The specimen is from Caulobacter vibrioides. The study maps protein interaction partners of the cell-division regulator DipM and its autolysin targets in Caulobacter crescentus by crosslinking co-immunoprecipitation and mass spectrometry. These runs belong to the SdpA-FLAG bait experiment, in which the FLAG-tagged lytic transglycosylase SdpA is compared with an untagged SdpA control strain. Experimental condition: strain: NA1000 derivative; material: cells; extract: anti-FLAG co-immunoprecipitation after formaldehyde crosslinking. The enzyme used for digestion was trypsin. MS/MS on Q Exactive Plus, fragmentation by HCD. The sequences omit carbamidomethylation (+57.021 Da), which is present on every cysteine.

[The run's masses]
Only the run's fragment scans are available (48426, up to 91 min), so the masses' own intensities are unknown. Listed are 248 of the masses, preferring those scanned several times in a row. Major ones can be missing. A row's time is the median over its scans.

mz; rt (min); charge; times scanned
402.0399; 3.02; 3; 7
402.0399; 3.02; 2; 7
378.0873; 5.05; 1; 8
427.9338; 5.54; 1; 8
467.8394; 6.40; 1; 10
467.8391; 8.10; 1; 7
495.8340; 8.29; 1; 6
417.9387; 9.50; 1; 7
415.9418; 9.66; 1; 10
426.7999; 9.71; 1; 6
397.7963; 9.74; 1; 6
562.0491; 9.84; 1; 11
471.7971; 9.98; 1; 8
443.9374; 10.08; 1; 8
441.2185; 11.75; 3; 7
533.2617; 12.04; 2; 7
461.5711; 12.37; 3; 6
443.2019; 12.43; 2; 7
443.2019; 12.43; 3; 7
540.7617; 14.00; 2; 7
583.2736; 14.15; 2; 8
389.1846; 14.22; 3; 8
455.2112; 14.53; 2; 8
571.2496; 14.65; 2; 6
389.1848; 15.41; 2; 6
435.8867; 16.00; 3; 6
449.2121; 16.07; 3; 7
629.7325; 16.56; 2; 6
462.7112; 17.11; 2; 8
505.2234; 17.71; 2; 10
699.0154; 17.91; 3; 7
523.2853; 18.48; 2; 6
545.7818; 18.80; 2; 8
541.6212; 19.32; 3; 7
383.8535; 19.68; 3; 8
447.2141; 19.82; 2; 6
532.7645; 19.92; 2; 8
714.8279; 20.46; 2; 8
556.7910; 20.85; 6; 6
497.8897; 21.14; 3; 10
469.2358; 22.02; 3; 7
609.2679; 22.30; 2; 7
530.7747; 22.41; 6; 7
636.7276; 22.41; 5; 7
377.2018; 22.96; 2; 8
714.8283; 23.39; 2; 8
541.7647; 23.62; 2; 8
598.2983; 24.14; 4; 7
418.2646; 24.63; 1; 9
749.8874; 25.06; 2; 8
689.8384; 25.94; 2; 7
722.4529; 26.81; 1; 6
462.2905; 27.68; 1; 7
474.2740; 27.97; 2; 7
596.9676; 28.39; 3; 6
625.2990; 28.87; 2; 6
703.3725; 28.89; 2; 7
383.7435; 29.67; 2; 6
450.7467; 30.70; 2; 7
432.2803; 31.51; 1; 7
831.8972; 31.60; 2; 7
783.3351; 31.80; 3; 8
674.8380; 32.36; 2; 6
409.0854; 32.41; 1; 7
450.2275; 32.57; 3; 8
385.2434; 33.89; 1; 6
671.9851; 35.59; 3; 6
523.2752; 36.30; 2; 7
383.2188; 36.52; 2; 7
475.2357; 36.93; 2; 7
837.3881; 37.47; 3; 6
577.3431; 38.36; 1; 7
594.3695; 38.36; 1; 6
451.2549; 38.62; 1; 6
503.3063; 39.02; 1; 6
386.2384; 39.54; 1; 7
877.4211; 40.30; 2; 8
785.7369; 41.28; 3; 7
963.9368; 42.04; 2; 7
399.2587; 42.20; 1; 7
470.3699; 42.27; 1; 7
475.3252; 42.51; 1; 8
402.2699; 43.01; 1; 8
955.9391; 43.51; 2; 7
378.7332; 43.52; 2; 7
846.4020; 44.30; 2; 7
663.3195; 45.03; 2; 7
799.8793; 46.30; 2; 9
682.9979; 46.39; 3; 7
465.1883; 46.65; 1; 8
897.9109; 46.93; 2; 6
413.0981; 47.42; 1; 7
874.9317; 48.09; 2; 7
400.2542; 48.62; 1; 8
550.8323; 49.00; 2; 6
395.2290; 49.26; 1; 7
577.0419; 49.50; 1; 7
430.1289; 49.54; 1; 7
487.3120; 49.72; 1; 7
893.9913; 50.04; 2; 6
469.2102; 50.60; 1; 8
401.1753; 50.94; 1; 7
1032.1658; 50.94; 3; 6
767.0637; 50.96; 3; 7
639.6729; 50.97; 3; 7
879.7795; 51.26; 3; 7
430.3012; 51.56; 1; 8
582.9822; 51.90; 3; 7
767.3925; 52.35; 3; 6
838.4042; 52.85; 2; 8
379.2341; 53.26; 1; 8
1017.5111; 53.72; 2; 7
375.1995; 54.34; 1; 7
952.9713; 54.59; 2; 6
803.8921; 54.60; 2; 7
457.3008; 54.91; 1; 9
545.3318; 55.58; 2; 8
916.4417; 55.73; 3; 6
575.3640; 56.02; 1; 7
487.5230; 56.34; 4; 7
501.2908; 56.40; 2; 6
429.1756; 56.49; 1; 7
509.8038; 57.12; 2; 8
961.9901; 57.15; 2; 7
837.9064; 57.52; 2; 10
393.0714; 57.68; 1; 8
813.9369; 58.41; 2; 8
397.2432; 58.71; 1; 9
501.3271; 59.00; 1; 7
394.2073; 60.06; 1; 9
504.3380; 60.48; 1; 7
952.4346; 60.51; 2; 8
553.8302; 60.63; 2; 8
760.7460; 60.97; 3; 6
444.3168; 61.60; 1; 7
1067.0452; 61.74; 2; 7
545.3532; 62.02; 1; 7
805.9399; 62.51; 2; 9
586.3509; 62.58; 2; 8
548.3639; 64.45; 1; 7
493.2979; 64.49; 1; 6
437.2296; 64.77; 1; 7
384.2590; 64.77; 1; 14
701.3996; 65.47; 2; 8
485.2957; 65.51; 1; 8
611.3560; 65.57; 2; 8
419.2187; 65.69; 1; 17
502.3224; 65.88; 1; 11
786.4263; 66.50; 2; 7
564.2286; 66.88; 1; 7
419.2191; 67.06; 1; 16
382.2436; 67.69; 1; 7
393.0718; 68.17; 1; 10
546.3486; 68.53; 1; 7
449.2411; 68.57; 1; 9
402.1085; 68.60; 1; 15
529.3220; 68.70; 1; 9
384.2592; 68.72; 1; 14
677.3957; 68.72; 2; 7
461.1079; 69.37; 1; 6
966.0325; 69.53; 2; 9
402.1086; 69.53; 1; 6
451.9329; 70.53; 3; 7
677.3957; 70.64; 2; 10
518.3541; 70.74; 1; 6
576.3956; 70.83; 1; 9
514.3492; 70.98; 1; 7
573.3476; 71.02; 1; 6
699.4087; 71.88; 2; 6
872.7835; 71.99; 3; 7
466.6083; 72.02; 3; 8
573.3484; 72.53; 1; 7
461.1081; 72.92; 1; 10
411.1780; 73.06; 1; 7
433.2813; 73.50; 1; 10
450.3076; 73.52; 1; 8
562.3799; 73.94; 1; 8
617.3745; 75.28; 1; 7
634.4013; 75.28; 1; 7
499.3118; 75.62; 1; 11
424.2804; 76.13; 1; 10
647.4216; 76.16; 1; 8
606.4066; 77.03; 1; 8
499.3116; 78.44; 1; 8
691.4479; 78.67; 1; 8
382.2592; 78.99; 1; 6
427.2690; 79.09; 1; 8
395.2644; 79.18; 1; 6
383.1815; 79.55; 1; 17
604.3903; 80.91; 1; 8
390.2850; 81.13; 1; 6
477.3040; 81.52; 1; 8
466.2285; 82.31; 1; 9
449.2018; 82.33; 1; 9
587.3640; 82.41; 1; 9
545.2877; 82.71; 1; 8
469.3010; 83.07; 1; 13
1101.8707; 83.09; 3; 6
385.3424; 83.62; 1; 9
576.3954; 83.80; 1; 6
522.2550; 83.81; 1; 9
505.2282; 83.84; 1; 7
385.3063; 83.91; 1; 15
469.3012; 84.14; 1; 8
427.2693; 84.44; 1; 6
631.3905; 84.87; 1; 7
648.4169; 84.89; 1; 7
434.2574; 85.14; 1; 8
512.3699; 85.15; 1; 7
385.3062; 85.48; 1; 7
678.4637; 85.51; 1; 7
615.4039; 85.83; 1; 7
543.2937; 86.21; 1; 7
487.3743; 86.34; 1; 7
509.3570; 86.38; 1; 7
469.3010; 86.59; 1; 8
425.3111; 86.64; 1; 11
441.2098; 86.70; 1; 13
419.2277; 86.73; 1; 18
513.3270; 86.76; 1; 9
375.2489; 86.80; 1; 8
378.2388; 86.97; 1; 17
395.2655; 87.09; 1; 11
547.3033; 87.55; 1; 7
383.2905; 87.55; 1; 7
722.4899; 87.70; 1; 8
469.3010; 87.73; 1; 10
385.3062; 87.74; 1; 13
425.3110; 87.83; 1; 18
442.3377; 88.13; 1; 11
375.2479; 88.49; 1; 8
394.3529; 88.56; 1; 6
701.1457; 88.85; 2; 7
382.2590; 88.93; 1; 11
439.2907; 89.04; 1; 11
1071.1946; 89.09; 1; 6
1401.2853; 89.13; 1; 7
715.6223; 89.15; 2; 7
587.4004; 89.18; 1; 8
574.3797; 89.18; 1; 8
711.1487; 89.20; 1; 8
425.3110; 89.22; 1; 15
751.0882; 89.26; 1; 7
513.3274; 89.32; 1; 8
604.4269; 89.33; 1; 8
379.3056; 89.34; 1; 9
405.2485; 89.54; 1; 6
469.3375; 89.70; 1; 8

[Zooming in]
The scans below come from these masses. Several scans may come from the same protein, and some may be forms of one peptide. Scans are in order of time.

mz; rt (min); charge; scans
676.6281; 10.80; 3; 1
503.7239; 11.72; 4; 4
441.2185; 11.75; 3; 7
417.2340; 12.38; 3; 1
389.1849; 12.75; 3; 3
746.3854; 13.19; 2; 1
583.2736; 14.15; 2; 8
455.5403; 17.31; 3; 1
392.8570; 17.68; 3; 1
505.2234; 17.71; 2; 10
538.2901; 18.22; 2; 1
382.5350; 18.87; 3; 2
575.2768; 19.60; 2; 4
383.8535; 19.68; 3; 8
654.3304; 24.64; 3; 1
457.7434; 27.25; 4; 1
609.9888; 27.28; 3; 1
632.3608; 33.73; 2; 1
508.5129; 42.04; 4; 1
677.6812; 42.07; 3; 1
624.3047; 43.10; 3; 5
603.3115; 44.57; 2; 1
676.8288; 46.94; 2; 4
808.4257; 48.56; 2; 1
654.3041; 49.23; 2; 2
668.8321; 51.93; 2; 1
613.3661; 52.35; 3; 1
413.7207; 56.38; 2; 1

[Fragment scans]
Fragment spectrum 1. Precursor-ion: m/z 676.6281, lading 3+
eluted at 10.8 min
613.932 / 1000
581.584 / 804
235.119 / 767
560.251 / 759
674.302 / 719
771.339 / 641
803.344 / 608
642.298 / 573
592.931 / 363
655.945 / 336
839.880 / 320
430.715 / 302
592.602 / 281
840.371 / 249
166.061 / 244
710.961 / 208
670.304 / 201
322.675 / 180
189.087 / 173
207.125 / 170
Candidate: TSPHEEPQM[+15.9949]DTDSERPR (confidence 0.90)
Peak identities: y15³⁺ (613.932), y14³⁺ (581.584), y11²⁺ (674.302), y13²⁺ (803.344), y11-CH4SO²⁺ (642.298), y7²⁺ (430.715), y5²⁺ (322.675), b2 (189.087)

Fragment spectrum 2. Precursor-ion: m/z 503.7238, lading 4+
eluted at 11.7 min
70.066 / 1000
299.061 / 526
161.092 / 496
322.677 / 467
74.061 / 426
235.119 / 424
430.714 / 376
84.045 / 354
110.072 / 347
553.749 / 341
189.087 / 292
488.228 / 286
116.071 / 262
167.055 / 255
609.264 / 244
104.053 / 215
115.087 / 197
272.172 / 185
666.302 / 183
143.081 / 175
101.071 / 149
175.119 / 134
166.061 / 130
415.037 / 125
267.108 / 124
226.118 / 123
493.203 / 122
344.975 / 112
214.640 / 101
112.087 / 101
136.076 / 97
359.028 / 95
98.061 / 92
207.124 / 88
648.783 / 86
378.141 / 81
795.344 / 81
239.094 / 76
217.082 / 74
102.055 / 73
Relative to scan 1, this peptide measures about 16.00 Da lighter. Shared peaks include that scan's b2, y5²⁺ and y7²⁺. Moved by the same mass, divided by the ion's charge: that scan's y11²⁺ to 666.302, y13²⁺ to 795.344.
Candidate: TSPHEEPQMDTDSERPR (confidence 0.99)
Peak identities: imm(P) (70.066), a2 (161.092), y5²⁺ (322.677), a1 (74.061), internal PH (235.119), y7²⁺ (430.714), imm(E-H2O) (84.045), imm(H) (110.072), y9²⁺ (553.749), b2 (189.087), y8²⁺ (488.228), y10-NH3²⁺ (609.264), imm(M) (104.053), y2 (272.172), y11²⁺ (666.302), imm(Q) (101.071), y1 (175.119), internal HE (267.108), internal PQ (226.118), internal PHEE (493.203), y3²⁺ (214.640), imm(R-NH3) (112.087), internal PH-CO (207.124), y13²⁺ (795.344), internal DT (217.082), imm(E) (102.055)

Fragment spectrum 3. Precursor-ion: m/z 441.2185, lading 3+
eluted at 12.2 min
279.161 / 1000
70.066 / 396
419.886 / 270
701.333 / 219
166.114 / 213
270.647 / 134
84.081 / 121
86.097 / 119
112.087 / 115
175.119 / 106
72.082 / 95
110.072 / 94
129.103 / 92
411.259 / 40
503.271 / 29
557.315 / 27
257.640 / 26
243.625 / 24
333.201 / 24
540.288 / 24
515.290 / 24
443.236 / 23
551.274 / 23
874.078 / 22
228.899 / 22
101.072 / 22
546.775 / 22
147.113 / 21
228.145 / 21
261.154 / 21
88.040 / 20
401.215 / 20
Candidate: RGFAAM[+15.9949]DPERR (confidence 0.90)
Peak identities: y4²⁺ (279.161), imm(P) (70.066), precursor-CH4SO³⁺ (419.886), b7-CH4SO (701.333), y2²⁺ (166.114), y4-NH3²⁺ (270.647), imm(R-NH3) (112.087), y1 (175.119), b5 (503.271), y4 (557.315), b5-NH3²⁺ (243.625), a3 (333.201), y4-NH3 (540.288), y3-NH3 (443.236), imm(D) (88.040)

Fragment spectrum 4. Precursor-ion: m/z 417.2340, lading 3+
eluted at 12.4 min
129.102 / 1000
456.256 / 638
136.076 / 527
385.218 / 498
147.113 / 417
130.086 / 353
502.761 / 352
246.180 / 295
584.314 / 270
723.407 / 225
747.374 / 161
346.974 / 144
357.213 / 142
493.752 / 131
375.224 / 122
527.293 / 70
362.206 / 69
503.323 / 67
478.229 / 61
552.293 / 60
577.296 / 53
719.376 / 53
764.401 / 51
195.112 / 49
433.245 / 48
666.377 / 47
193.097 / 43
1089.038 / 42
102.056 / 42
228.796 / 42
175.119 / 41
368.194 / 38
Candidate: RLDAAGYKEVK (confidence 0.99)
Peak identities: y1-H2O (129.102), b4 (456.256), imm(Y) (136.076), b3 (385.218), y1 (147.113), y1-NH3 (130.086), b9²⁺ (502.761), y2 (246.180), b6 (584.314), y6 (723.407), b7 (747.374), y3-H2O (357.213), b9-H2O²⁺ (493.752), y3 (375.224), b5 (527.293), y6²⁺ (362.206), y4 (503.323), internal GYKE (478.229), b10²⁺ (552.293), y8²⁺ (433.245), y5 (666.377), imm(E) (102.056), b3-NH3 (368.194)

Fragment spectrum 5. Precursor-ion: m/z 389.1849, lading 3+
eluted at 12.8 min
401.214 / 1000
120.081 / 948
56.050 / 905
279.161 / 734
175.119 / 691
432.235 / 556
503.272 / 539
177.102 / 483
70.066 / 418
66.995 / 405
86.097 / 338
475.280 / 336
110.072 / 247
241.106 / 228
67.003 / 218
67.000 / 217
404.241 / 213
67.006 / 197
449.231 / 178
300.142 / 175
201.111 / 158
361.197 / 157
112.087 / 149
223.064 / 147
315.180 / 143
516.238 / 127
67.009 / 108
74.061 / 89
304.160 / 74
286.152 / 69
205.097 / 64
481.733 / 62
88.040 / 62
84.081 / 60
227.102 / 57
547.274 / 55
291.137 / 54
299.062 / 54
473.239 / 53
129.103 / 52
Compared with scan 3, the neutral mass is about 156.10 Da lighter. The peaks in common include that scan's b5 and y1. Shifted by that mass, divided by the ion's charge: that scan's y4 to 401.214 (y3 here), y4²⁺ to 201.111 (y3²⁺ here).
Candidate: RGFAAM[+15.9949]DPER (confidence 0.99)
Peak identities: y3 (401.214), imm(F) (120.081), y1 (175.119), b4 (432.235), b5 (503.272), internal GF-CO (177.102), imm(P) (70.066), a5 (475.280), a4 (404.241), y3²⁺ (201.111), b3 (361.197), imm(R-NH3) (112.087), y4 (516.238), y2 (304.160), y2-H2O (286.152), internal GF (205.097), imm(D) (88.040), internal PE (227.102)

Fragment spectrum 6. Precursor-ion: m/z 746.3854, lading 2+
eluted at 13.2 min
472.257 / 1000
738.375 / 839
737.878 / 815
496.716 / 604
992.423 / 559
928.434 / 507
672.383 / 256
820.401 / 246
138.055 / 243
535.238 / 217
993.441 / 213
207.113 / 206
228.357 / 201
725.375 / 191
Candidate: SFAKDRDLAANAGR (confidence 0.60)
Peak identities: y9²⁺ (472.257), precursor-NH3²⁺ iso1 (738.375), precursor-NH3²⁺ (737.878), y7 (672.383), b7 (820.401), a2 (207.113)

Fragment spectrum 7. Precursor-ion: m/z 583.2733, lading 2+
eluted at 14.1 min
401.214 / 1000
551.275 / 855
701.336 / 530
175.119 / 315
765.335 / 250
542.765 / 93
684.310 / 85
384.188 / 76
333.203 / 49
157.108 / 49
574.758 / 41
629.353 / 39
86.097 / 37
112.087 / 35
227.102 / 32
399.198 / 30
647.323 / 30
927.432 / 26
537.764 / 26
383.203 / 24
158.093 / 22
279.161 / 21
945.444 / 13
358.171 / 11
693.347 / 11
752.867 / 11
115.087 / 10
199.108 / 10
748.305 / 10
Candidate: RGFAAM[+15.9949]DPER (confidence 0.60)
Peak identities: y3 (401.214), precursor-CH4SO²⁺ (551.275), b7-CH4SO (701.336), y1 (175.119), b7 (765.335), y3-NH3 (384.188), a3 (333.203), y1-H2O (157.108), precursor-NH3²⁺ (574.758), imm(R-NH3) (112.087), internal PE (227.102), b9-CH4SO (927.432), y3-H2O (383.203), y1-NH3 (158.093), y9-CH4SO (945.444), internal PE-CO (199.108), b7-NH3 (748.305)

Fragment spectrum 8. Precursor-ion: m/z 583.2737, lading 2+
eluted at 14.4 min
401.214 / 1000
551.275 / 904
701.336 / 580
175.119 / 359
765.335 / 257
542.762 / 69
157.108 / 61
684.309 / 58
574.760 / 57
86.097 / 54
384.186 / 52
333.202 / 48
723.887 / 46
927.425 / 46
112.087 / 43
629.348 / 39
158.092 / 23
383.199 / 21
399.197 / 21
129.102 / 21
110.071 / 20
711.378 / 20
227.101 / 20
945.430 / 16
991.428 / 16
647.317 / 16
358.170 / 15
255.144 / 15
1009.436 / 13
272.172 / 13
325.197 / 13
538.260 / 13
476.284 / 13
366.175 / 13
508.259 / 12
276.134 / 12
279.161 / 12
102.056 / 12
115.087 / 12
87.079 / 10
Candidate: RGFAAM[+15.9949]DPER (confidence 0.90)
Peak identities: y3 (401.214), precursor-CH4SO²⁺ (551.275), b7-CH4SO (701.336), y1 (175.119), b7 (765.335), y1-H2O (157.108), precursor-NH3²⁺ (574.760), y3-NH3 (384.186), a3 (333.202), b9-CH4SO (927.425), imm(R-NH3) (112.087), y1-NH3 (158.092), y3-H2O (383.199), internal PE (227.101), b9 (991.428), y9 (1009.436), internal GFA (276.134), imm(E) (102.056)

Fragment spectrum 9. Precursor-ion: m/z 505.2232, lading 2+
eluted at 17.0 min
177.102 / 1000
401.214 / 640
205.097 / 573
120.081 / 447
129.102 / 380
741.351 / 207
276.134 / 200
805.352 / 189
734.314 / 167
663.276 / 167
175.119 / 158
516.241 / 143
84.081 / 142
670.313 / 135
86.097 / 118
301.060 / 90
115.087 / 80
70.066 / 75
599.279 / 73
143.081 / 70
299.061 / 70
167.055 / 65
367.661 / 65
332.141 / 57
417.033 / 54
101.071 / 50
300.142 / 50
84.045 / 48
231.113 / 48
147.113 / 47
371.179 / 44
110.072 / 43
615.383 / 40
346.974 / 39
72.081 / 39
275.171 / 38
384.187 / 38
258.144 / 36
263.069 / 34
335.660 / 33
Against scan 5, the neutral mass is about 156.10 Da lighter. The peaks in common include that scan's y1, y3 and y4. Moved by the same mass: scan 5's b3 to 205.097 (b2 here), b4 to 276.134 (b3 here).
Candidate: GFAAM[+15.9949]DPER (confidence 0.99)
Peak identities: a2 (177.102), y3 (401.214), b2 (205.097), imm(F) (120.081), y7-CH4SO (741.351), b3 (276.134), y7 (805.352), y6 (734.314), y5 (663.276), y1 (175.119), y4 (516.241), y6-CH4SO (670.313), internal AA-CO (115.087), imm(P) (70.066), y5-CH4SO (599.279), internal AA (143.081), y6²⁺ (367.661), y5²⁺ (332.141), y5-CH4SO²⁺ (300.142), imm(E-H2O) (84.045), y3-NH3 (384.187), internal M[+15.9949]D (263.069), y6-CH4SO²⁺ (335.660)

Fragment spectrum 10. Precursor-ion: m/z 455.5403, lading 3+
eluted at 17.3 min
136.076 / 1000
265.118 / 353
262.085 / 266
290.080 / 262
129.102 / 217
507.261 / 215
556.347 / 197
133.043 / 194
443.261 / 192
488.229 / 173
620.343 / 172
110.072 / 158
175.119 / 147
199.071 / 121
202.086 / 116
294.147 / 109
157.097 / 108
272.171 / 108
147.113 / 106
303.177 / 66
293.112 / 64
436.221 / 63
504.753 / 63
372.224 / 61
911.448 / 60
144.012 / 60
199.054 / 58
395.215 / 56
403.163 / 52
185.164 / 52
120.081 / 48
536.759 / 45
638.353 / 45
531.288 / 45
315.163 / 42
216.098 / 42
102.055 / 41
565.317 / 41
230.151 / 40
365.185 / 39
Candidate: YEPSGAMHGIM[+15.9949]R (confidence 0.80); YEPSGAM[+15.9949]HGIMR (confidence 0.05)
Too few site-determining ions to place the modification firmly.
Peak identities, taking the likeliest candidate: imm(Y) (136.076), a2 (265.118), y9²⁺ (488.229), imm(H) (110.072), y1 (175.119), b2 (293.112), y10-CH4SO²⁺ (504.753), y9-CH4SO (911.448), y10²⁺ (536.759), y5²⁺ (315.163), internal SGA (216.098), imm(E) (102.055), y5-CH4SO (565.317)
Likely interfering peptide: CELAAAM[+15.9949]K/2 at m/z 455.21, with y1 (147.113), b2 (290.080), y2 (294.147), y3 (365.185), b3 (403.163), y4 (436.221), y5 (507.261), y6 (620.343)

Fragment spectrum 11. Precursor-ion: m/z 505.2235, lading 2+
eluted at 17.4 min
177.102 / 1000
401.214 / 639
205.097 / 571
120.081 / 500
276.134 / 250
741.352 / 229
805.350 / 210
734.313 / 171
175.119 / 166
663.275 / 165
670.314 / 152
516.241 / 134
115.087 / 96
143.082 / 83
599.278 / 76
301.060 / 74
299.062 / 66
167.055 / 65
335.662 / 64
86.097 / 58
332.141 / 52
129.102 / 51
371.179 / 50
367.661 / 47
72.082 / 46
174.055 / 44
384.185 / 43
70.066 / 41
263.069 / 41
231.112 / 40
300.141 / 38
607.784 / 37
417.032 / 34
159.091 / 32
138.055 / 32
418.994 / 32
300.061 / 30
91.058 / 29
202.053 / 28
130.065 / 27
Same precursor as scan 9 and at about the same time. Recurring here: that scan's y1, y3, y4, y5, y5²⁺, y6, y6²⁺ and y7.
Candidate: GFAAM[+15.9949]DPER (confidence 0.99)
Peak identities: a2 (177.102), y3 (401.214), b2 (205.097), imm(F) (120.081), b3 (276.134), y7-CH4SO (741.352), y7 (805.350), y6 (734.313), y1 (175.119), y5 (663.275), y6-CH4SO (670.314), y4 (516.241), internal AA-CO (115.087), internal AA (143.082), y5-CH4SO (599.278), y6-CH4SO²⁺ (335.662), y5²⁺ (332.141), y6²⁺ (367.661), y3-NH3 (384.185), imm(P) (70.066), internal M[+15.9949]D (263.069), y5-CH4SO²⁺ (300.141)

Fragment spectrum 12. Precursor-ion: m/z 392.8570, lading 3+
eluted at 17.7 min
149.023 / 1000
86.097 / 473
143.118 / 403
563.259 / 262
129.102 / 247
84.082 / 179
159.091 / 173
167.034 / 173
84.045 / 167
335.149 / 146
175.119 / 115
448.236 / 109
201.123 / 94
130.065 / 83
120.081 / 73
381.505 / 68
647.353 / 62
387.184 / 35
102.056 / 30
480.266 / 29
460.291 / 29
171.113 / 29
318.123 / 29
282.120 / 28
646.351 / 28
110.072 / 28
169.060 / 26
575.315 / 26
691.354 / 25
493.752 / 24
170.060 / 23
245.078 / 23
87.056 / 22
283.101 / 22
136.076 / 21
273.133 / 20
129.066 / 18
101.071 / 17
Candidate: QGNWKDLCR (confidence 0.99)
Peak identities: imm(L/I) (86.097), y4 (563.259), imm(K-NH3) (84.082), imm(W) (159.091), imm(Q-NH3) (84.045), y2 (335.149), y1 (175.119), y3 (448.236), precursor-NH3³⁺ (387.184), y2-NH3 (318.123), b3-H2O (282.120), b2-NH3 (169.060), y5 (691.354), imm(N) (87.056), b3-NH3 (283.101), a1 (101.071)

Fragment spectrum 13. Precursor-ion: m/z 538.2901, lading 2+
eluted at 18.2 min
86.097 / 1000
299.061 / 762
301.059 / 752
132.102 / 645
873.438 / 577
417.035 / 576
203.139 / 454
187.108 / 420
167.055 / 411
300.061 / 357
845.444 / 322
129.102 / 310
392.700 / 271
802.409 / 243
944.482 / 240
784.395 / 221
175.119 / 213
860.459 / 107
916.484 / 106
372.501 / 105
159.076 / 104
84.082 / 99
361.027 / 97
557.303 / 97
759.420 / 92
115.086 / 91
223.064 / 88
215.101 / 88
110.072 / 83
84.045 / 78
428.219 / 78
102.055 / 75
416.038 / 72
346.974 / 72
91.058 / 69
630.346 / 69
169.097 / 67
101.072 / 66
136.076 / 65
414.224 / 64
Candidate: IRTGETGSAAL (confidence 0.90)
Peak identities: imm(L/I) (86.097), y1 (132.102), b9 (873.438), y2 (203.139), a9 (845.444), b8-H2O²⁺ (392.700), b8 (802.409), b10 (944.482), b8-H2O (784.395), a10 (916.484), b5 (557.303), imm(E-H2O) (84.045), b9-H2O²⁺ (428.219), imm(E) (102.055)

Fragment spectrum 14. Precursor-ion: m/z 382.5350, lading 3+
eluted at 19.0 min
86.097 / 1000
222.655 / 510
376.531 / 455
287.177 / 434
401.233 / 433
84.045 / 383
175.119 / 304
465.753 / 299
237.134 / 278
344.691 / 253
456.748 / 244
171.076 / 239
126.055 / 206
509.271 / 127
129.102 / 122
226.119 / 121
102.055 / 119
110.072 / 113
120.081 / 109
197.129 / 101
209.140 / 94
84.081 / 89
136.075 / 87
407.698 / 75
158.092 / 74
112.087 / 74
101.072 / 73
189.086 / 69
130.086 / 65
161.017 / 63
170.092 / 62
Candidate: QSELDELRR (confidence 0.99)
Peak identities: imm(L/I) (86.097), y3²⁺ (222.655), precursor-H2O³⁺ (376.531), y4²⁺ (287.177), y6²⁺ (401.233), imm(E-H2O) (84.045), y1 (175.119), y7²⁺ (465.753), y5²⁺ (344.691), y7-H2O²⁺ (456.748), y8²⁺ (509.271), imm(E) (102.055), y1-NH3 (158.092), imm(R-NH3) (112.087), a1 (101.072)

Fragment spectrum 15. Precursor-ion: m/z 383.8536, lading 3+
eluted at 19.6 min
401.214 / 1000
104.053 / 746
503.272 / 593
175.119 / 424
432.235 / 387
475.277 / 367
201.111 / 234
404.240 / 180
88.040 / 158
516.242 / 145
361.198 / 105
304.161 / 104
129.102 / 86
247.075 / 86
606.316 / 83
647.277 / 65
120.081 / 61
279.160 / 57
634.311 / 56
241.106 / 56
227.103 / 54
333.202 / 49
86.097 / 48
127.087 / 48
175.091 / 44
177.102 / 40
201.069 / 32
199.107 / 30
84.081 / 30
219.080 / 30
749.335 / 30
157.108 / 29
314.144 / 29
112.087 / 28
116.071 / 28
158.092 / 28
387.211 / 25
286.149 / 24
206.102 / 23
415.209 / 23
Against scan 8, the neutral mass is about 15.99 Da lighter. The peaks in common include that scan's y1 and y3. Moved by the same mass: scan 8's b7 to 749.335.
Candidate: RGFAAMDPER (confidence 0.99)
Peak identities: y3 (401.214), imm(M) (104.053), b5 (503.272), y1 (175.119), b4 (432.235), a5 (475.277), y3²⁺ (201.111), a4 (404.240), imm(D) (88.040), y4 (516.242), b3 (361.198), y2 (304.161), internal MD (247.075), a6 (606.316), y5 (647.277), imm(F) (120.081), b6 (634.311), internal PE (227.103), a3 (333.202), internal PE-CO (199.107), internal MD-CO (219.080), b7 (749.335), y1-H2O (157.108), imm(R-NH3) (112.087), y1-NH3 (158.092), y2-H2O (286.149), b4-NH3 (415.209)

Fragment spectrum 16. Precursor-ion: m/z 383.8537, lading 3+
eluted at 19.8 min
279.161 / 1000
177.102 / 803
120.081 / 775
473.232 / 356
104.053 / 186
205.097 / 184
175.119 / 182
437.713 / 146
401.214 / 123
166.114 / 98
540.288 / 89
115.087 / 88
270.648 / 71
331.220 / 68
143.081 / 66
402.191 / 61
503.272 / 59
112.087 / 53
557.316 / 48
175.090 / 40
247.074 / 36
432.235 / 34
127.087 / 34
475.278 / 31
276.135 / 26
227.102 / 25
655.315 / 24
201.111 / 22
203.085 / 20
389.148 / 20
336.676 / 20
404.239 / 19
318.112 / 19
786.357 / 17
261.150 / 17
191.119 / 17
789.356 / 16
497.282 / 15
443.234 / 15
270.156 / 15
Relative to scan 11, this peptide measures about 140.11 Da heavier. Recurring here: scan 11's b2, b3 and y1. Shifted by that mass, divided by the ion's charge: scan 11's y5²⁺ to 402.191 (y6²⁺ here), y6²⁺ to 437.713 (y7²⁺ here).
Candidate: GFAAMDPERR (confidence 0.99)
Peak identities: y4²⁺ (279.161), a2 (177.102), imm(F) (120.081), y8²⁺ (473.232), imm(M) (104.053), b2 (205.097), y1 (175.119), y7²⁺ (437.713), y2²⁺ (166.114), y4-NH3 (540.288), internal AA-CO (115.087), y4-NH3²⁺ (270.648), y2 (331.220), internal AA (143.081), y6²⁺ (402.191), imm(R-NH3) (112.087), y4 (557.316), internal AM-CO (175.090), internal MD (247.074), b3 (276.135), internal PE (227.102), y5-NH3 (655.315), internal AM (203.085), internal AAMD (389.148), y5²⁺ (336.676), internal AMD (318.112), y6-NH3 (786.357), y3-NH3 (443.234), y4-H2O²⁺ (270.156)

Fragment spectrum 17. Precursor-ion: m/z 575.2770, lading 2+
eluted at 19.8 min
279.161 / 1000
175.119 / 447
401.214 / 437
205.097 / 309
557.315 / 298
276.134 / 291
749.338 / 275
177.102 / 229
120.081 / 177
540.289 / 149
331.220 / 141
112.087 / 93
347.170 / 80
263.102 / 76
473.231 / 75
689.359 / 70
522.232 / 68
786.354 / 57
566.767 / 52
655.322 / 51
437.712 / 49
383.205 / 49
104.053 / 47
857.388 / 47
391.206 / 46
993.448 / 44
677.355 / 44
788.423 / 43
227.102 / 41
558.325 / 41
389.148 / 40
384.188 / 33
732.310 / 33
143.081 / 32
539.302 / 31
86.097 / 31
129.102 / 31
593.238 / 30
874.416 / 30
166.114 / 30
Same neutral mass as scan 16, in a different charge state and at about the same time. Shared peaks include scan 16's b2, b3, y1, y2, y4, y7²⁺ and y8²⁺.
Candidate: GFAAMDPERR (confidence 0.99)
Peak identities: y1 (175.119), b2 (205.097), y4 (557.315), b3 (276.134), a2 (177.102), imm(F) (120.081), y4-NH3 (540.289), y2 (331.220), imm(R-NH3) (112.087), b4 (347.170), y8²⁺ (473.231), y6-NH3 (786.354), precursor-NH3²⁺ (566.767), y7²⁺ (437.712), internal PER (383.205), imm(M) (104.053), y7-NH3 (857.388), internal PE (227.102), internal AAMD (389.148), internal AA (143.081), y4-H2O (539.302), b6 (593.238), y7 (874.416)

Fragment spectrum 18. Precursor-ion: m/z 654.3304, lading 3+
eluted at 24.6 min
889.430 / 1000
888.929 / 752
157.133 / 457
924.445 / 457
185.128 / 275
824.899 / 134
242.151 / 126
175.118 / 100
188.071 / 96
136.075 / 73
Candidate: LAGAYWRGDQNNAQLQR (confidence 0.90)
Peak identities: y15²⁺ iso1 (889.430), y15²⁺ (888.929), a2 (157.133), y16²⁺ (924.445), b2 (185.128), y13²⁺ (824.899), b3 (242.151), y1 (175.118), imm(Y) (136.075)

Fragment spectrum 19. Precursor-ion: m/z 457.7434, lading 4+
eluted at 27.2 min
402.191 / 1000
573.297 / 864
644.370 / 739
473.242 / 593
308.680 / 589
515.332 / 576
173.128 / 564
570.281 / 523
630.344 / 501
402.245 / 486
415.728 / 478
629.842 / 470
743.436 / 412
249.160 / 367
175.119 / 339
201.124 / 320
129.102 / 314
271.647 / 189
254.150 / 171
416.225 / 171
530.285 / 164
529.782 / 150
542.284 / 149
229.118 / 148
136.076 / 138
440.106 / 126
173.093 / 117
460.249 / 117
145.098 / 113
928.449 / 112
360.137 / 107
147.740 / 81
Candidate: MRNPALSIDVDRPTSR (confidence 0.99)
Peak identities: b3 (402.191), y10²⁺ (573.297), y8²⁺ (473.242), y5²⁺ (308.680), internal LS-CO (173.128), b5 (570.281), y11²⁺ iso1 (630.344), y7²⁺ (415.728), y11²⁺ (629.842), y1 (175.119), internal LS (201.124), y9²⁺ iso1 (530.285), y9²⁺ (529.782), a5 (542.284), internal ID (229.118), y4 (460.249), y8-NH3 (928.449)

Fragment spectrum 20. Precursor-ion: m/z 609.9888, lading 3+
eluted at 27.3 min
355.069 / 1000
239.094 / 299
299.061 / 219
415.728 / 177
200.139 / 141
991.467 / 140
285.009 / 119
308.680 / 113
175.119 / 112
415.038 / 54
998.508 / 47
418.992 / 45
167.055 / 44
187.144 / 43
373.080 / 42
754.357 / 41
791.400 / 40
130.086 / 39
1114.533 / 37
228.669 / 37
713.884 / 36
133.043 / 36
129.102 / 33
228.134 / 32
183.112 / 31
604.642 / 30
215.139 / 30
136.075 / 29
Same neutral mass as scan 19, in a different charge state and at about the same time. Recurring here: that scan's y1, y5²⁺ and y7²⁺.
Candidate: MRNPALSIDVDRPTSR (confidence 0.90)
Peak identities: y7²⁺ (415.728), y5²⁺ (308.680), y1 (175.119), b9 (998.508), y13²⁺ (713.884)

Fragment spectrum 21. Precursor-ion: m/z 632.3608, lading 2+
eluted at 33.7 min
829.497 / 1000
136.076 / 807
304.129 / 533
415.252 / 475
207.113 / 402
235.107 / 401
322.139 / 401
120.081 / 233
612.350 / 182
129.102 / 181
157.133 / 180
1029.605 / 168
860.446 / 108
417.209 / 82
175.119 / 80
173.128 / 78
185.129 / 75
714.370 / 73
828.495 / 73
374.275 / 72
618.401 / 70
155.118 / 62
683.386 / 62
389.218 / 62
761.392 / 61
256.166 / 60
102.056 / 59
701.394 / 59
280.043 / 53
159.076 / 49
Candidate: no confident match

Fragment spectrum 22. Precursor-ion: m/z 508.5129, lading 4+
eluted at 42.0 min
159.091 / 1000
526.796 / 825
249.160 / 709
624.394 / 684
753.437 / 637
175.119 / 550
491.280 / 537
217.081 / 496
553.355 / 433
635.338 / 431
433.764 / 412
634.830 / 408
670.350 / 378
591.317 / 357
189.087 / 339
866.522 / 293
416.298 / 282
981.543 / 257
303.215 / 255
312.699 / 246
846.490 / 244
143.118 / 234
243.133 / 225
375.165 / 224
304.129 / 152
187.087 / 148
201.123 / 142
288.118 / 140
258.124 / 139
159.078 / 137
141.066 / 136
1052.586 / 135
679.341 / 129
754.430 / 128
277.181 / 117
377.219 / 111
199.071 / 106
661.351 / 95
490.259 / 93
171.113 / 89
Candidate: IYGTAWASEADLEAHLKR (confidence 0.99)
Peak identities: imm(W) (159.091), y9²⁺ (526.796), a2 (249.160), y5 (624.394), y6 (753.437), y1 (175.119), y8²⁺ (491.280), internal SE (217.081), y4 (553.355), y11²⁺ iso1 (635.338), y7²⁺ (433.764), y11²⁺ (634.830), y12²⁺ (670.350), y10²⁺ (591.317), internal SE-CO (189.087), y7 (866.522), y3 (416.298), y8 (981.543), y2 (303.215), y5²⁺ (312.699), internal LE (243.133), internal ASE (288.118), internal AW (258.124), internal GT (159.078), internal GT-H2O (141.066), y9 (1052.586), y4²⁺ (277.181), y6²⁺ (377.219), internal SE-H2O (199.071), y12-H2O²⁺ (661.351)

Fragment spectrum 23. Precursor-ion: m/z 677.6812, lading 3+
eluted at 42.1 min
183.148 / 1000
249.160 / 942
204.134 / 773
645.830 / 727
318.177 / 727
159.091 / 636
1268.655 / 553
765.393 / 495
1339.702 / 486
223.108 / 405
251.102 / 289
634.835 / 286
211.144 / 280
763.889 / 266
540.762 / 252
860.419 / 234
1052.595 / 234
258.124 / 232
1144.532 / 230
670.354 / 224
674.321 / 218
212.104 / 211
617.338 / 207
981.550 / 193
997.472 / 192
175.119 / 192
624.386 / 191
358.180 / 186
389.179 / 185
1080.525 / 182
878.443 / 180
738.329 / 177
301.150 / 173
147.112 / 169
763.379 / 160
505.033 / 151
The same neutral mass as scan 22, at another charge and at about the same time. The peaks in common include that scan's y1, y8, y9, y11²⁺ and y12²⁺.
Candidate: IYGTAWASEADLEAHLKR (confidence 0.90)
Peak identities: a2 (249.160), imm(W) (159.091), y11 (1268.655), y12 (1339.702), y11²⁺ (634.835), y9 (1052.595), y12²⁺ (670.354), y8 (981.550), y1 (175.119), b7 (763.379)

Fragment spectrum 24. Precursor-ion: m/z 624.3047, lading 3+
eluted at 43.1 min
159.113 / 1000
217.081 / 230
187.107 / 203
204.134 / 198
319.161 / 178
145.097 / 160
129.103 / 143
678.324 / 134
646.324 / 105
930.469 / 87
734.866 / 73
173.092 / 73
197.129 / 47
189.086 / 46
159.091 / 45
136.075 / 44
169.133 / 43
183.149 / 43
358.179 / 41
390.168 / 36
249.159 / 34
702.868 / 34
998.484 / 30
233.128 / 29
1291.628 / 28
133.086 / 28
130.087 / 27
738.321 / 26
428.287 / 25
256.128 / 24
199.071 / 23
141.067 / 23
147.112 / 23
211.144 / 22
Candidate: unassigned

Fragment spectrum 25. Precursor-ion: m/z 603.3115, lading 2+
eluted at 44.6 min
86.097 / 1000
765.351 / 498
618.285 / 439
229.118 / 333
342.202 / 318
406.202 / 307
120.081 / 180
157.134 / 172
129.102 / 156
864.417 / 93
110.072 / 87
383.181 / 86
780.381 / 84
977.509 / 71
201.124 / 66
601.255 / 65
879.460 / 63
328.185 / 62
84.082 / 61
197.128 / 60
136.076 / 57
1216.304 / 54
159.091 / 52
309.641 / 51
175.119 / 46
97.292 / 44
Candidate: IDLVFPDGSSR (confidence 0.99)
Peak identities: imm(L/I) (86.097), y7 (765.351), y6 (618.285), b2 (229.118), b3 (342.202), y4 (406.202), imm(F) (120.081), y8 (864.417), y7²⁺ (383.181), y9 (977.509), a2 (201.124), y6-NH3 (601.255), internal DLV (328.185), y6²⁺ (309.641), y1 (175.119)

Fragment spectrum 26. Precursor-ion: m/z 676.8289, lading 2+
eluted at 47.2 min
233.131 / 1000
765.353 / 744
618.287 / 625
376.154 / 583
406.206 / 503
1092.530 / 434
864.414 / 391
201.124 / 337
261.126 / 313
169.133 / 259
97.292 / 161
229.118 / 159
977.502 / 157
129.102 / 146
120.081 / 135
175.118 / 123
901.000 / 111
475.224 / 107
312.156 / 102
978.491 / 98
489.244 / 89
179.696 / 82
Relative to scan 25, this peptide measures about 147.03 Da heavier. Recurring here: scan 25's y1, y4, y6, y7, y8 and y9. Moved by the same mass: that scan's b2 to 376.154 (b3 here), b3 to 489.244 (b4 here).
Candidate: M[+15.9949]IDLVFPDGSSR (confidence 0.99)
Peak identities: a2 (233.131), y7 (765.353), y6 (618.287), b3 (376.154), y4 (406.206), y10 (1092.530), y8 (864.414), internal ID-CO (201.124), b2 (261.126), internal ID (229.118), y9 (977.502), imm(F) (120.081), y1 (175.118), b3-CH4SO (312.156), b4 (489.244)

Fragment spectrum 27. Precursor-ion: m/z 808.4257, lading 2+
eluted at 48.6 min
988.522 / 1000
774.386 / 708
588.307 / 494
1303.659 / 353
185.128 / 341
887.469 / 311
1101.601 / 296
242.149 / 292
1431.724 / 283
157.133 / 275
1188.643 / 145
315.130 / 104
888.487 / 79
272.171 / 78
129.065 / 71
Candidate: LAGADSITIWGTGTPR (confidence 0.99)
Peak identities: y9 (988.522), y7 (774.386), y6 (588.307), y12 (1303.659), b2 (185.128), y8 (887.469), y10 (1101.601), b3 (242.149), y14 (1431.724), a2 (157.133), y11 (1188.643), internal AGAD (315.130), y2 (272.171), internal AG (129.065)

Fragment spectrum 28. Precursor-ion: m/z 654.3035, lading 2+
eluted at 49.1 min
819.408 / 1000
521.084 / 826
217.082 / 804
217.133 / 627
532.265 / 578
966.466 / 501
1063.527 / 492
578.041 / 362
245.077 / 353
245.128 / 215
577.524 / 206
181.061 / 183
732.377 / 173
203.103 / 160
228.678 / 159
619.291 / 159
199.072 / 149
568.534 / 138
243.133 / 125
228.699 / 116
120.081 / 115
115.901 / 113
Candidate: DEPFSLDDLEK (confidence 0.99)
Peak identities: y7 (819.408), a2 (217.082), internal PF-CO (217.133), y9²⁺ (532.265), y8 (966.466), y9 (1063.527), b2 (245.077), internal PF (245.128), y6 (732.377), y5 (619.291), internal LE (243.133), imm(F) (120.081)

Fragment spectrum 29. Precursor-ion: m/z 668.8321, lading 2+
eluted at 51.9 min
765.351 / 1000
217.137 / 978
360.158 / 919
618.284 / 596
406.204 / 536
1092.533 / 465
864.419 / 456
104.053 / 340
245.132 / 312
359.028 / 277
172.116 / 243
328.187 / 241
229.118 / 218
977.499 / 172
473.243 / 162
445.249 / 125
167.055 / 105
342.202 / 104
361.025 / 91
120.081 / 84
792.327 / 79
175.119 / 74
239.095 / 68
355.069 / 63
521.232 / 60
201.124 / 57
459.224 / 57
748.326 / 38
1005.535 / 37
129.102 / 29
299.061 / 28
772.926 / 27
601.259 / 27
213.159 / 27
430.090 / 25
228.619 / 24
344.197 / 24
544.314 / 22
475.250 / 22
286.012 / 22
Compared with scan 26, this peptide measures about 15.99 Da lighter. Recurring here: scan 26's y1, y4, y6, y7, y8, y9 and y10. Shifted by that mass: that scan's b2 to 245.132, b3 to 360.158, b4 to 473.243.
Candidate: MIDLVFPDGSSR (confidence 0.99)
Peak identities: y7 (765.351), a2 (217.137), b3 (360.158), y6 (618.284), y4 (406.204), y10 (1092.533), y8 (864.419), imm(M) (104.053), b2 (245.132), internal DLV (328.187), internal ID (229.118), y9 (977.499), b4 (473.243), a4 (445.249), internal IDL (342.202), imm(F) (120.081), y1 (175.119), y5 (521.232), internal ID-CO (201.124), internal VFPD (459.224), y7-NH3 (748.326), y6-NH3 (601.259), internal LV (213.159), internal VFP (344.197)

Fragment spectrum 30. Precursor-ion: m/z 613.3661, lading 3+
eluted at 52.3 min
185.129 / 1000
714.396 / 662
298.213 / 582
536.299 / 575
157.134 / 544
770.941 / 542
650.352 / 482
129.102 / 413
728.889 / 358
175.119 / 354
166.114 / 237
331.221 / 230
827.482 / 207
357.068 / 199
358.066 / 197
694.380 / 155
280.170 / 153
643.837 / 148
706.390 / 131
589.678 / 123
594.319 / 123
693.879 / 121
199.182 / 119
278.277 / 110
Candidate: ALLIKLDGQVLDLDRR (confidence 0.99)
Peak identities: b2 (185.129), y12²⁺ (714.396), b3 (298.213), y9²⁺ (536.299), a2 (157.134), y13²⁺ (770.941), y11²⁺ (650.352), y1 (175.119), y2²⁺ (166.114), y2 (331.221), y14²⁺ (827.482), y4²⁺ (280.170)

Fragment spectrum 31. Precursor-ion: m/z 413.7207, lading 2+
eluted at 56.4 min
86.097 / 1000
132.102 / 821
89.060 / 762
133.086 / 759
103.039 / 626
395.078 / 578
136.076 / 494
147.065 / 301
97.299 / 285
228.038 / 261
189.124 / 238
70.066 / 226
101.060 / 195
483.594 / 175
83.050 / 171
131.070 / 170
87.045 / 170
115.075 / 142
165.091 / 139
Candidate: TYLPYGL (confidence 0.85)
Peak identities: imm(L/I) (86.097), y1 (132.102), imm(Y) (136.076), y2 (189.124), imm(P) (70.066)

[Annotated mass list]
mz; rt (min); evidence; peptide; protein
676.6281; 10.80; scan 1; TSPHEEPQM[+15.9949]DTDSERPR; General stress protein GsiB (A0A0H3C7G4)
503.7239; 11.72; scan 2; TSPHEEPQMDTDSERPR; General stress protein GsiB (A0A0H3C7G4)
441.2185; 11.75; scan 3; RGFAAM[+15.9949]DPERR; General stress protein GsiB (A0A0H3C7G4)
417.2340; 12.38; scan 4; RLDAAGYKEVK; thrS
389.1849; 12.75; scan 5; RGFAAM[+15.9949]DPER; General stress protein GsiB (A0A0H3C7G4)
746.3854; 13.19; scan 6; SFAKDRDLAANAGR (uncertain); General stress protein GsiB (A0A0H3C7G4), if the peptide is right
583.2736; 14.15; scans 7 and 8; RGFAAM[+15.9949]DPER; General stress protein GsiB (A0A0H3C7G4)
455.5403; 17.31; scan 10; YEPSGAMHGIM[+15.9949]R (site uncertain); thrS
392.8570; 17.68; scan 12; QGNWKDLCR; thrS
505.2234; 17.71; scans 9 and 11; GFAAM[+15.9949]DPER; General stress protein GsiB (A0A0H3C7G4)
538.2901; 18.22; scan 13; IRTGETGSAAL; glnK
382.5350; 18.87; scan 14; QSELDELRR; tatB
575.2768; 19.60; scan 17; GFAAMDPERR; General stress protein GsiB (A0A0H3C7G4)
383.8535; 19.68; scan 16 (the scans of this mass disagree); GFAAMDPERR; General stress protein GsiB (A0A0H3C7G4)
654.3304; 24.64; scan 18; LAGAYWRGDQNNAQLQR; thrS
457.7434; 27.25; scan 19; MRNPALSIDVDRPTSR; ppc
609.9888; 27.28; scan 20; MRNPALSIDVDRPTSR; ppc
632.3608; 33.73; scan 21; unknown; -
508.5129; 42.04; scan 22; IYGTAWASEADLEAHLKR; thrS
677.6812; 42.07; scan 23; IYGTAWASEADLEAHLKR; thrS
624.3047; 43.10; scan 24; unknown; -
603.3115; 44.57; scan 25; IDLVFPDGSSR; thrS
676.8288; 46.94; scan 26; M[+15.9949]IDLVFPDGSSR; thrS
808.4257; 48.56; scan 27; LAGADSITIWGTGTPR; fcl
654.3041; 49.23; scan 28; DEPFSLDDLEK; thrS
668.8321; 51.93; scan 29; MIDLVFPDGSSR; thrS
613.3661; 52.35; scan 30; ALLIKLDGQVLDLDRR; thrS
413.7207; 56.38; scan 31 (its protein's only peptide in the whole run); TYLPYGL; rpmI (rests on one peptide)

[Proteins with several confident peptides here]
- Scans 1, 2, 3, 5, 8, 9, 11, 15, 16 and 17: 5 peptides of General stress protein GsiB (CCNA_01236, A0A0H3C7G4). These scans cover residues 2-18 and 21-31 of its 77 residues. Scans 6 and 7 may belong here too.
- Scans 4, 10, 12, 18, 22, 23, 25, 26, 28, 29 and 30: 9 peptides of Threonine--tRNA ligase (thrS, B8GZS7). These scans cover residues 1-12, 35-50, 114-124, 179-187, 206-240, 289-299 and 370-381 of its 655 residues.